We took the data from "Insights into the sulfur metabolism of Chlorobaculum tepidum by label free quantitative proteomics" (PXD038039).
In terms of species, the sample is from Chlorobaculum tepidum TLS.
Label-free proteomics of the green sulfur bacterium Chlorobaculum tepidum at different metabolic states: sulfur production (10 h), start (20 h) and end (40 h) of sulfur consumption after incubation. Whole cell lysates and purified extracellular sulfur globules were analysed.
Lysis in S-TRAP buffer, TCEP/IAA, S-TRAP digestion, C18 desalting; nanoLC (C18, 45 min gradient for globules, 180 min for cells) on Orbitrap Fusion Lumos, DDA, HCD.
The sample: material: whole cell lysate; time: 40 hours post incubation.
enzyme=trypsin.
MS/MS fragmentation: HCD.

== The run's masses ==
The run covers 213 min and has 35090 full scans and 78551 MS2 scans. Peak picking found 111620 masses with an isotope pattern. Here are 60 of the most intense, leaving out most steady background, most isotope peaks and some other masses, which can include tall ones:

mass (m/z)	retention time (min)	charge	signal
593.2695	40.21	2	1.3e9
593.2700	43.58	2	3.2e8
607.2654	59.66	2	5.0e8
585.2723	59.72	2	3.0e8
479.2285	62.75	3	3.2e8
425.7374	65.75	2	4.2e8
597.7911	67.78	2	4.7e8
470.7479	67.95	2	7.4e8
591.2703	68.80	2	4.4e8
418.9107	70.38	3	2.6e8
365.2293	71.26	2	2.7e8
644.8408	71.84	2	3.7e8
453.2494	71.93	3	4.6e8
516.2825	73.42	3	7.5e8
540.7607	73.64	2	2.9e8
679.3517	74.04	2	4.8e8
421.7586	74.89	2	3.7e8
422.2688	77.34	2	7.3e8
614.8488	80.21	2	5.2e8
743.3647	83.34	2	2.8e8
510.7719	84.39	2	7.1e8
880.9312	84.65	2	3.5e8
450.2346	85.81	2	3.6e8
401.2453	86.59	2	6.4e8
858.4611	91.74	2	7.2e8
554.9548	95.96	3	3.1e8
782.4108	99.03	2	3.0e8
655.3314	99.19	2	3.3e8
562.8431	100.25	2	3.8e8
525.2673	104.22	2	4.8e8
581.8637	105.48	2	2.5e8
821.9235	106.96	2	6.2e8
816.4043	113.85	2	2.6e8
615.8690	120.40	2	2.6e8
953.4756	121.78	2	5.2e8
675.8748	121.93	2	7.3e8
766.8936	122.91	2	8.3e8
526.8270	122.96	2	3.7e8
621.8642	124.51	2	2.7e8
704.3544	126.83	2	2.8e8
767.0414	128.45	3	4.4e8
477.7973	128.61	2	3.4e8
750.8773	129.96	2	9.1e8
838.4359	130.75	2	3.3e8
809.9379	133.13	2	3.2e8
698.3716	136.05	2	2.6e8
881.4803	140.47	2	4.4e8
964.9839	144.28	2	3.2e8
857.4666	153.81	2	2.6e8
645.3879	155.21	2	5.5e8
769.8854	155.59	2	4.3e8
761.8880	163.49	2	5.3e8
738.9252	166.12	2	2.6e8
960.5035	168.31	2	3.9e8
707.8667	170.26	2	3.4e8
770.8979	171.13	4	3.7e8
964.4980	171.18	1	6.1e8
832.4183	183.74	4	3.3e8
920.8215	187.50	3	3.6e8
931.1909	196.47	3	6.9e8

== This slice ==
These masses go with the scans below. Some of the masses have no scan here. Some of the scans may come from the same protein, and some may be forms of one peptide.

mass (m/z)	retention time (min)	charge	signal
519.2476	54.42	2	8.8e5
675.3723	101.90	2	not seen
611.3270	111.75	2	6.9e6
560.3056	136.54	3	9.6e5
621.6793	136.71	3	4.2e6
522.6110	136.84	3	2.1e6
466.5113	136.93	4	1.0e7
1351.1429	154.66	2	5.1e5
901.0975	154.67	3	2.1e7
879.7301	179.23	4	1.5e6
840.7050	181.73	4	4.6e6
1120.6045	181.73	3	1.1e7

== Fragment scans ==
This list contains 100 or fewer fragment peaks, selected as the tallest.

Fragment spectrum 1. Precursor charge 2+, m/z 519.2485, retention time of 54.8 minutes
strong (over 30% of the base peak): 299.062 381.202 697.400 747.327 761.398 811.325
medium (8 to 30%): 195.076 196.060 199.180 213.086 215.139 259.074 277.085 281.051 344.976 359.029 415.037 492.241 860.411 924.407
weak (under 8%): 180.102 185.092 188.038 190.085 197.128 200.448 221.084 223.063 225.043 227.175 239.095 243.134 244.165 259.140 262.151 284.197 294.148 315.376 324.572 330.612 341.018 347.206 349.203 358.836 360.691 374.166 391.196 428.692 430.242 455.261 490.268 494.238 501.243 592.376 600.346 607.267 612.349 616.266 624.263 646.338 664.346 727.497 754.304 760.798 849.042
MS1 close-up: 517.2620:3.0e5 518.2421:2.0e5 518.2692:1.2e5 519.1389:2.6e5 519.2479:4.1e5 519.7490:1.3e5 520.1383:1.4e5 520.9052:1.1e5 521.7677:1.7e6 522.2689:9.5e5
Sequence: ILGM[+15.9949]DTESR
ID confidence: firm, 99%
Runners-up: n/a
Assignments:
199.18 → a2
227.18 → b2
262.15 → y2
284.20 → b3
374.17 → y3-NH3
391.20 → y3
492.24 → y4
607.27 → y5
747.33 → y7-CH4SO
754.30 → y6
811.33 → y7
860.41 → y8-CH4SO
924.41 → y8
Probably co-isolated: EM[+15.9949]PGLM[+15.9949]ATR, charge 2, m/z 519.24; its peaks: b2 277.09, y3 347.21, y4 494.24, y6 664.35, y7 761.40

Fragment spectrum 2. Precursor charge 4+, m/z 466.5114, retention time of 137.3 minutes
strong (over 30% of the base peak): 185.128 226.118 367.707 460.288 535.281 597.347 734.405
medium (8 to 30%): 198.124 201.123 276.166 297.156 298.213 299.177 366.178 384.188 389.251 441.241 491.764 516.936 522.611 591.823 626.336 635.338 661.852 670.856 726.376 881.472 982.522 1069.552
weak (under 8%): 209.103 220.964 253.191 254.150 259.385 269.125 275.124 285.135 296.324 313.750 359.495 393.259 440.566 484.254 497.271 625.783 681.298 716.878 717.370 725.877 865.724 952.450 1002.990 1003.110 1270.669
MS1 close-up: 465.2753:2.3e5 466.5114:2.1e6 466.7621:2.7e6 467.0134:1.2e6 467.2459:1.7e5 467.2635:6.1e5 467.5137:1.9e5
Sequence: ALIPQASLSTFHHALTR
ID confidence: firm, 99%
Runners-up: n/a
Assignments:
185.13 → b2
198.12 → int(PQ-CO)
201.12 → int(SL)
209.10 → int(HA)
226.12 → int(PQ)
275.12 → int(HH)
276.17 → y2
285.14 → int(FH)
297.16 → int(PQA)
298.21 → b3
299.18 → y5++
367.71 → y6++
384.19 → int(PQAS)
389.25 → y3
441.24 → y7++
460.29 → y4
491.76 → y8++
497.27 → int(PQASL)
522.61 → y14+++
535.28 → y9++
591.82 → y10++
597.35 → y5
626.34 → y11-H2O++
635.34 → y11++
661.85 → y12-H2O++
670.86 → y12++
725.88 → y13-H2O++
726.38 → y13-NH3++
734.41 → y6
881.47 → y7
982.52 → y8
1069.55 → y9

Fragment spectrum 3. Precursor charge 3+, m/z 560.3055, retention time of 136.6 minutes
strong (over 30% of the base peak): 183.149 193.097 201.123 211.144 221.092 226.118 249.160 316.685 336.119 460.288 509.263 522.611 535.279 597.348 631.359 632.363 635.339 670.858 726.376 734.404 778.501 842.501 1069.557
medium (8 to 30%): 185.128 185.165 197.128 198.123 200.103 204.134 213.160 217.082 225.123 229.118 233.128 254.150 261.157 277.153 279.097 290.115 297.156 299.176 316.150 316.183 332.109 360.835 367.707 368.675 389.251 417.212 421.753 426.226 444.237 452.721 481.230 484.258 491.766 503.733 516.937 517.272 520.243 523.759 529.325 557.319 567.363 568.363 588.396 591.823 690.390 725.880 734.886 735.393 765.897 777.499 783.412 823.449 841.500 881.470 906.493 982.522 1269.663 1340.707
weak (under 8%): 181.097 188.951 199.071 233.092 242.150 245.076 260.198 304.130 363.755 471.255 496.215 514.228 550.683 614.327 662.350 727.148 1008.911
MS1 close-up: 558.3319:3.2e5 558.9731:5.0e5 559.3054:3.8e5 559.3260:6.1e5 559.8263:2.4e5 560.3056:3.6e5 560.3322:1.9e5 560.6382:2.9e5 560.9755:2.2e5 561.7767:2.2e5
Relative to scan 2, the neutral mass is about 184.12 Da lighter. Shared peaks include that scan's y8, y8++, y9, y9++, y10++, y11++, y12++ and y14+++.
Sequence: IPQASLSTFHHALTR
ID confidence: firm, 99%
Runners-up: n/a
Assignments:
183.15 → a2
211.14 → b2
297.16 → int(PQA)
299.18 → y5++
367.71 → y6++
389.25 → y3
460.29 → y4
491.77 → y8++
522.61 → y14+++
535.28 → y9++
591.82 → y10++
597.35 → y5
635.34 → y11++
662.35 → y12-NH3++
670.86 → y12++
725.88 → y13-H2O++
726.38 → y13-NH3++
734.40 → y6
734.89 → y13++
735.39 → y13++ M+1
783.41 → y14++
881.47 → y7
982.52 → y8
1069.56 → y9
1269.66 → y11
1340.71 → y12

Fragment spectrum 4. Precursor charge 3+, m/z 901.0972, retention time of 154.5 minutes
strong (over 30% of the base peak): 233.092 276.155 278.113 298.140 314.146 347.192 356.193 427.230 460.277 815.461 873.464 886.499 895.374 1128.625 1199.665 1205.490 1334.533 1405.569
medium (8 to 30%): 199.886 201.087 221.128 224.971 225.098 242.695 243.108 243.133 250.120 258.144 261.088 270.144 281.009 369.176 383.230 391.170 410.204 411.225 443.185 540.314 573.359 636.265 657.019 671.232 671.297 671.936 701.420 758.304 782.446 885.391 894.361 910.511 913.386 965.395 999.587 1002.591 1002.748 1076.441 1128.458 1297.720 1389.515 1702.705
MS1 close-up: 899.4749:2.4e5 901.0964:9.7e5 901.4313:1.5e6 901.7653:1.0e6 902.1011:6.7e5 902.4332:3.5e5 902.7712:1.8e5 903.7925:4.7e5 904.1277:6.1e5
Sequence: YNYTFSHYEEAPAEIANQLIAEK
ID confidence: firm, 99%
Runners-up: n/a
Assignments:
201.09 → int(EA)
225.10 → int(SH)
243.11 → int(NQ)
243.13 → int(EI)
250.12 → a2
258.14 → y2-H2O
261.09 → b2-NH3
276.16 → y2
278.11 → b2
298.14 → int(EAP)
314.15 → int(ANQ)
347.19 → y3
356.19 → int(NQL)
369.18 → int(EAPA)
411.23 → int(PAEI)
427.23 → int(IANQ)
460.28 → y4
573.36 → y5
701.42 → y6
815.46 → y7
885.39 → a7
886.50 → y8
895.37 → b7-H2O
913.39 → b7
999.59 → y9
1076.44 → b8
1128.63 → y10
1199.67 → y11
1205.49 → b9
1334.53 → b10
1405.57 → b11
1702.71 → b14

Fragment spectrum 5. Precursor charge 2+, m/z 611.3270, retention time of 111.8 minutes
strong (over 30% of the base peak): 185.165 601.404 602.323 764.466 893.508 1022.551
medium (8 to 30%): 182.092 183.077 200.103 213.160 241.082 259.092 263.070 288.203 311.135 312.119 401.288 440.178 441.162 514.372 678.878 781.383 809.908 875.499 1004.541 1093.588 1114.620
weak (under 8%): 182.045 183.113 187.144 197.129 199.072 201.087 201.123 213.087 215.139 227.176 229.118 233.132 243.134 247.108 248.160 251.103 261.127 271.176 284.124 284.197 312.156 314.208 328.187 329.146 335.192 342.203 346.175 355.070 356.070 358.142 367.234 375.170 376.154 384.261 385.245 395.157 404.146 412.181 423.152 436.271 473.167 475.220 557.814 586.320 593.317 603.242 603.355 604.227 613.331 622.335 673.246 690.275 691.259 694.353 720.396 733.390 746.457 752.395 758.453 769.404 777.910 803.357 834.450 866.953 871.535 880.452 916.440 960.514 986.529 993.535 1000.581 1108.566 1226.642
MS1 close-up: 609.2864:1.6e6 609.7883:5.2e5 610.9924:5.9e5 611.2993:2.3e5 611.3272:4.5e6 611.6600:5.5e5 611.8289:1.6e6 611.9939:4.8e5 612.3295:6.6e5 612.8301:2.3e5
Sequence: QAEEYSLLLR
ID confidence: firm, 99%
Runners-up: n/a
Assignments:
182.09 → b2-H2O
183.08 → b2-NH3
183.11 → int(SL-H2O)
200.10 → b2
201.09 → int(AE)
201.12 → int(SL)
227.18 → int(LL)
241.08 → int(EE-H2O)
251.10 → int(YS)
259.09 → int(EE)
271.18 → y2-NH3
288.20 → y2
311.14 → b3-H2O
312.12 → b3-NH3
314.21 → int(SLL)
329.15 → b3
384.26 → y3-NH3
401.29 → y3
440.18 → b4-H2O
441.16 → b4-NH3
514.37 → y4
601.40 → y5
602.32 → precursor-H2O++
603.24 → b5-H2O
604.23 → b5-NH3
690.28 → b6-H2O
691.26 → b6-NH3
746.46 → y6-H2O
764.47 → y6
803.36 → b7-H2O
875.50 → y7-H2O
893.51 → y7
916.44 → b8-H2O
1004.54 → y8-H2O
1022.55 → y8
1093.59 → y9
Probably co-isolated: VLDM[+15.9949]LENEIRPGISTK, charge 3, m/z 610.99; its peaks: b2 213.16, y2 248.16, b3 328.19, y3 335.19, b4 475.22, y7 758.45, y8 871.54, y9 1000.58, y10 1114.62

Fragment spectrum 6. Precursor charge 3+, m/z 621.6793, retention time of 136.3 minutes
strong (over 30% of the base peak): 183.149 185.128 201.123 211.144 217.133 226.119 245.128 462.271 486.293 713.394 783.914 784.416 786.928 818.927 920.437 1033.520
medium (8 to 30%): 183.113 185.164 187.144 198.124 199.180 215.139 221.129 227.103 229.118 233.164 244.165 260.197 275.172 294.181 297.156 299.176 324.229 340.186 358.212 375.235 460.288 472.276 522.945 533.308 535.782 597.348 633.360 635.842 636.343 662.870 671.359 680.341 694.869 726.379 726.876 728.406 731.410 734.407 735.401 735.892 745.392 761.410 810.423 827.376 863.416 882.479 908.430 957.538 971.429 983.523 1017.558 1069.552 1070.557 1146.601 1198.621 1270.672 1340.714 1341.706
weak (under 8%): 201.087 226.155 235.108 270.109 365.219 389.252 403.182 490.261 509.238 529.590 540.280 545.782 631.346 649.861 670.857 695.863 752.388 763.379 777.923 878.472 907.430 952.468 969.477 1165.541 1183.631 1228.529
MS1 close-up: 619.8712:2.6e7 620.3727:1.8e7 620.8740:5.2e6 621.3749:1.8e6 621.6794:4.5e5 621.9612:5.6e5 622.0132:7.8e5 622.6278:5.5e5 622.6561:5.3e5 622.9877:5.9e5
Same neutral mass as scan 2, in a different charge state. Recurring here: scan 2's b2, y3, y4, y5, y5++, y6, y9 and y12++.
Sequence: ALIPQASLSTFHHALTR
ID confidence: good, 90%
Runners-up: n/a
Assignments:
185.13 → b2
299.18 → y5++
389.25 → y3
460.29 → y4
597.35 → y5
670.86 → y12++
726.38 → y13-NH3++
726.88 → y13-NH3++ M+1
734.41 → y6
1069.55 → y9
1340.71 → y12
Probably co-isolated: DIFTM[+15.9949]GARPVASLDSLR, charge 3, m/z 622.32; its peaks: b2 229.12, y3 375.24, y4 490.26, y7 761.41, b8 908.43, y9 957.54

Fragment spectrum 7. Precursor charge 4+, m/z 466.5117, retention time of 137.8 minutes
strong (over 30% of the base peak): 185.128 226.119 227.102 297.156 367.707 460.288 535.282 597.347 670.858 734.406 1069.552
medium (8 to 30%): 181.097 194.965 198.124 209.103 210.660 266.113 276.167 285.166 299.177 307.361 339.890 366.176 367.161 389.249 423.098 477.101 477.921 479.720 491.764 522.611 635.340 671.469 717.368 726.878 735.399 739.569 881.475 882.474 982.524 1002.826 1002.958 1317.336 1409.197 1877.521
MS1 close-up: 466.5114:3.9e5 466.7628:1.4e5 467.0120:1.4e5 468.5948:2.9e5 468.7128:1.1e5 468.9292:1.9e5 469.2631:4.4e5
Same precursor as scan 2. The peaks in common include scan 2's y7, y8, y8++, y9, y9++, y11++, y12++ and y14+++.
Sequence: ALIPQASLSTFHHALTR
ID confidence: firm, 99%
Runners-up: n/a
Assignments:
185.13 → b2
198.12 → int(PQ-CO)
209.10 → int(HA)
226.12 → int(PQ)
276.17 → y2
297.16 → int(PQA)
299.18 → y5++
367.71 → y6++
389.25 → y3
460.29 → y4
491.76 → y8++
522.61 → y14+++
535.28 → y9++
597.35 → y5
635.34 → y11++
670.86 → y12++
734.41 → y6
881.48 → y7
882.47 → y7 M+1
982.52 → y8
1069.55 → y9

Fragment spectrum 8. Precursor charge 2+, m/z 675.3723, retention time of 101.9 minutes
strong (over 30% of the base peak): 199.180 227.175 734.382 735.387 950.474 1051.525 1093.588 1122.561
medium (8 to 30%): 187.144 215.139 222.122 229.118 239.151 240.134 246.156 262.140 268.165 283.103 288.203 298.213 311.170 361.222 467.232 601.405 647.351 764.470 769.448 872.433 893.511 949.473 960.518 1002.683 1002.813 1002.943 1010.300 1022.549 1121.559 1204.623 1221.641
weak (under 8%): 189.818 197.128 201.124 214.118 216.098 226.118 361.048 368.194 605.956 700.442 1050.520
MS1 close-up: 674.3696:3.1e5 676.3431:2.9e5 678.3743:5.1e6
Compared with scan 5, this peptide measures about 128.09 Da heavier. The peaks in common include scan 5's y2, y5, y6, y7, y8 and y9.
Sequence: KQAEEYSLLLR
ID confidence: firm, 99%
Runners-up: n/a
Assignments:
239.15 → b2-H2O
240.13 → b2-NH3
288.20 → y2
311.17 → b3-NH3
601.41 → y5
764.47 → y6
893.51 → y7
949.47 → b8
1022.55 → y8
1093.59 → y9
1204.62 → y10-NH3
1221.64 → y10
Probably co-isolated: LLATSQPFESVR, charge 2, m/z 674.37; its peaks: b2 227.18, b3 298.21, y3 361.22, y6 734.38, y9 1050.52, y10 1121.56

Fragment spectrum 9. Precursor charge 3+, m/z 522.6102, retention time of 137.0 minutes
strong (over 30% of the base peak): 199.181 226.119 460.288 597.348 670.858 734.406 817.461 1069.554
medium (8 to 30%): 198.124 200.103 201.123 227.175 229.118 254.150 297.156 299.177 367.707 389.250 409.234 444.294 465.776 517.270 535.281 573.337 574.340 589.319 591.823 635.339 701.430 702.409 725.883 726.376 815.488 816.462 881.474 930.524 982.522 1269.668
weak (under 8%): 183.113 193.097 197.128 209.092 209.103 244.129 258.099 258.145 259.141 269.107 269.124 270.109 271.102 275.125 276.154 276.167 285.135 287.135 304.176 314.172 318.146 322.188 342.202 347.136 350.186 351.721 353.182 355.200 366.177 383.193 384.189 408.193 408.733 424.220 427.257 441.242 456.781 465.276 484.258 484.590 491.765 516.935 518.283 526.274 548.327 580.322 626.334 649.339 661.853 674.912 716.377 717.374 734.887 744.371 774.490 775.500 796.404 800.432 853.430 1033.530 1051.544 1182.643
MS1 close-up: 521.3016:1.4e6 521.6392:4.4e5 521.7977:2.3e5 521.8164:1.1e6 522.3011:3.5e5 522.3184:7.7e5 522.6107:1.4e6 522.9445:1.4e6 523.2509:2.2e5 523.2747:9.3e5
Compared with scan 3, this peptide measures about 113.09 Da lighter. Recurring here: that scan's y8++, y9, y9++, y10++, y11, y11++, y12++ and y13++.
Sequence: PQASLSTFHHALTR
ID confidence: firm, 99%
Runners-up: n/a
Assignments:
183.11 → int(SL-H2O)
198.12 → a2
200.10 → int(QA)
201.12 → int(SL)
209.09 → b2-NH3
209.10 → int(HA)
226.12 → b2
259.14 → y2-NH3
269.12 → int(QAS-H2O)
275.13 → int(HH)
276.17 → y2
285.14 → int(FH)
287.14 → int(QAS)
297.16 → b3
299.18 → y5++
322.19 → int(HAL)
366.18 → b4-H2O
367.71 → y6++
384.19 → b4
389.25 → y3
441.24 → y7++
460.29 → y4
491.77 → y8++
516.94 → precursor-NH3+++
517.27 → precursor-NH3+++ M+1
526.27 → y9-H2O++
535.28 → y9++
580.32 → y5-NH3
591.82 → y10++
597.35 → y5
626.33 → y11-H2O++
635.34 → y11++
661.85 → y12-H2O++
670.86 → y12++
717.37 → y6-NH3
725.88 → y13-H2O++
726.38 → y13-NH3++
734.41 → y6
734.89 → y13++
881.47 → y7
982.52 → y8
1051.54 → y9-H2O
1069.55 → y9
1182.64 → y10
1269.67 → y11

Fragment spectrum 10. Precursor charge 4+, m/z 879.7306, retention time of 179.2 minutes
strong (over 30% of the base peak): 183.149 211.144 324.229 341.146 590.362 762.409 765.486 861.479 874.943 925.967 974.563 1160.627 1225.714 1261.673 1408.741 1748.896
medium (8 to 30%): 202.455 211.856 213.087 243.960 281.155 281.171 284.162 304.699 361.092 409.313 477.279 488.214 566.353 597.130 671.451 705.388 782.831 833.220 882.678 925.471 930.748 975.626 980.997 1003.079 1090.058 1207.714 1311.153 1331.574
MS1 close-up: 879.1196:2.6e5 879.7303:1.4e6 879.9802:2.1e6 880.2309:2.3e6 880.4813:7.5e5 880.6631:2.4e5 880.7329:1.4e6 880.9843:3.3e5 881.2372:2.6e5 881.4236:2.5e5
Sequence: AKPLILEPIYSLTVQTPDQFTGEIVGDISSKR
ID confidence: good, 90%
Runners-up: n/a
Assignments:
183.15 → int(PL-CO)
211.14 → int(PL)
213.09 → int(PD)
324.23 → int(PLI)
341.15 → int(PDQ)
477.28 → y4
488.21 → int(PDQF)
566.35 → int(PLILE)
590.36 → y5
705.39 → y6
762.41 → y7
765.49 → b7
861.48 → y8
874.94 → y16++
925.47 → y17++
925.97 → y17++ M+1
974.56 → y9
975.63 → b9
1160.63 → y11
1207.71 → b11-H2O
1225.71 → b11
1261.67 → y12
1408.74 → y13
1748.90 → y16

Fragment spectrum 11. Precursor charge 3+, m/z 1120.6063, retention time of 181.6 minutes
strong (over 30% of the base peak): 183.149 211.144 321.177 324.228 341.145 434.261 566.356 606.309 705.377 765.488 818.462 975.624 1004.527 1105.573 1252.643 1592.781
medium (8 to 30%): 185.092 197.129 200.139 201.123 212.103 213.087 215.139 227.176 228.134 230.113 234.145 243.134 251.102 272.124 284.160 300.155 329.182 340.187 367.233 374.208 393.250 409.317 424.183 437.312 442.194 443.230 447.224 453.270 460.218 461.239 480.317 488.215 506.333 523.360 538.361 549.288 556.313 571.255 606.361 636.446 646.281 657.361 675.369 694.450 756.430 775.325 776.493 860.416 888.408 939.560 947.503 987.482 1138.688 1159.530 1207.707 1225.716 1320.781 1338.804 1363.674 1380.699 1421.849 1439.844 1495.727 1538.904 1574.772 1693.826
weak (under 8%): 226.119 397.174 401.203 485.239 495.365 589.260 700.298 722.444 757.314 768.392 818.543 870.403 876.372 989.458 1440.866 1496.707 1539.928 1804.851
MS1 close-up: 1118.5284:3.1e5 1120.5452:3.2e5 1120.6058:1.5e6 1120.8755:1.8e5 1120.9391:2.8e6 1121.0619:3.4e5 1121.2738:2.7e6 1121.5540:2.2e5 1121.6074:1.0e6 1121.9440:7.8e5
Against scan 10, the neutral mass is about 156.10 Da lighter. The peaks in common include scan 10's b7, b9 and b11. Moved by the same mass: that scan's y4 to 321.18 (y3 here), y5 to 434.26 (y4 here), y6 to 549.29 (y5 here), y7 to 606.31 (y6 here), y8 to 705.38 (y7 here).
Sequence: AKPLILEPIYSLTVQTPDQFTGEIVGDISSK
ID confidence: firm, 99%
Runners-up: n/a
Assignments:
183.15 → int(PL-CO)
185.09 → int(PD-CO)
197.13 → b4-NH3++
200.14 → b2
201.12 → int(SL)
211.14 → int(PL)
212.10 → int(QT-H2O)
213.09 → int(PD)
215.14 → int(LT)
227.18 → int(LI)
228.13 → int(VQ)
230.11 → int(QT)
234.15 → y2
243.13 → int(LE)
251.10 → int(YS)
272.12 → int(VGD)
300.16 → int(GEI)
321.18 → y3
324.23 → int(PLI)
329.18 → int(TVQ)
340.19 → int(LEP)
341.15 → int(PDQ)
374.21 → int(PIY)
393.25 → b4-NH3
401.20 → int(TGEI)
434.26 → y4
437.31 → int(PLIL)
442.19 → int(QTPD)
453.27 → int(ILEP)
461.24 → int(PIYS)
488.22 → int(PDQF)
495.37 → a5
506.33 → b5-NH3
523.36 → b5
549.29 → y5
566.36 → int(PLILE)
589.26 → int(PDQFT)
606.31 → y6
636.45 → b6
646.28 → int(PDQFTG)
675.37 → int(PIYSLT)
705.38 → y7
765.49 → b7
818.46 → y8
947.50 → y9
975.62 → b9
1004.53 → y10
1105.57 → y11
1138.69 → b10
1207.71 → b11-H2O
1225.72 → b11
1252.64 → y12
1320.78 → b12-H2O
1338.80 → b12
1363.67 → y13-NH3
1380.70 → y13
1421.85 → b13-H2O
1439.84 → b13
1495.73 → y14
1574.77 → y15-H2O
1592.78 → y15
1693.83 → y16
1804.85 → y17-NH3

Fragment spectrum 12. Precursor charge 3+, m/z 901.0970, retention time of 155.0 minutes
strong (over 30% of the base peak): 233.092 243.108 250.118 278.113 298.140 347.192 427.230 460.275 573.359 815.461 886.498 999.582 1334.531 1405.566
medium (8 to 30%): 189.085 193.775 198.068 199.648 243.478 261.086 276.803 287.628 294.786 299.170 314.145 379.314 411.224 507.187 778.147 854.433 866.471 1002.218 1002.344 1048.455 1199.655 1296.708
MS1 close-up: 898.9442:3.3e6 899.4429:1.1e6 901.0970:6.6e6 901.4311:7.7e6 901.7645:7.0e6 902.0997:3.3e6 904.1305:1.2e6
Same precursor as scan 4. Recurring here: that scan's b11, y3, y4, y5, y7, y8, y9 and y11.
Sequence: YNYTFSHYEEAPAEIANQLIAEK
ID confidence: good, 90%
Runners-up: n/a
Assignments:
243.11 → int(NQ)
250.12 → a2
261.09 → b2-NH3
278.11 → b2
298.14 → int(EAP)
299.17 → int(IAN)
314.15 → int(ANQ)
347.19 → y3
411.22 → int(PAEI)
427.23 → int(IANQ)
460.28 → y4
573.36 → y5
815.46 → y7
886.50 → y8
999.58 → y9
1199.66 → y11
1296.71 → y12
1334.53 → b10
1405.57 → b11

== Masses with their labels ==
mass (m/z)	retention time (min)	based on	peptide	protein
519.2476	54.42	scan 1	ILGM[+15.9949]DTESR	fusA-2
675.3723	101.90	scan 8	KQAEEYSLLLR	Protoporphyrinogen IX oxidase (Q8KCB9)
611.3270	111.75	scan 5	QAEEYSLLLR	Protoporphyrinogen IX oxidase (Q8KCB9)
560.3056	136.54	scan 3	IPQASLSTFHHALTR	fusA-2
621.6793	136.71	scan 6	ALIPQASLSTFHHALTR	fusA-2
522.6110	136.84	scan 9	PQASLSTFHHALTR	fusA-2
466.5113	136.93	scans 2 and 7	ALIPQASLSTFHHALTR	fusA-2
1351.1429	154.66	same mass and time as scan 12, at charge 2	YNYTFSHYEEAPAEIANQLIAEK	fusA-2
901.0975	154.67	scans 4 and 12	YNYTFSHYEEAPAEIANQLIAEK	fusA-2
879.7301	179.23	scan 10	AKPLILEPIYSLTVQTPDQFTGEIVGDISSKR	fusA-2
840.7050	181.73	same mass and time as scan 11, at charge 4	AKPLILEPIYSLTVQTPDQFTGEIVGDISSK	fusA-2
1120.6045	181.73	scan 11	AKPLILEPIYSLTVQTPDQFTGEIVGDISSK	fusA-2

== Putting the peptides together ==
- Scans 1, 2, 3, 4, 6, 7, 9, 10, 11 and 12: 7 peptides of Elongation factor G (fusA-2, Q8KG26). These scans cover residues 594-625, 628-636, 642-658 and 666-688 of its 692 residues.
- Scans 5 and 8: 2 peptides of Protoporphyrinogen IX oxidase (CT1504, Q8KCB9). These scans cover residues 41-51 of its 145 residues.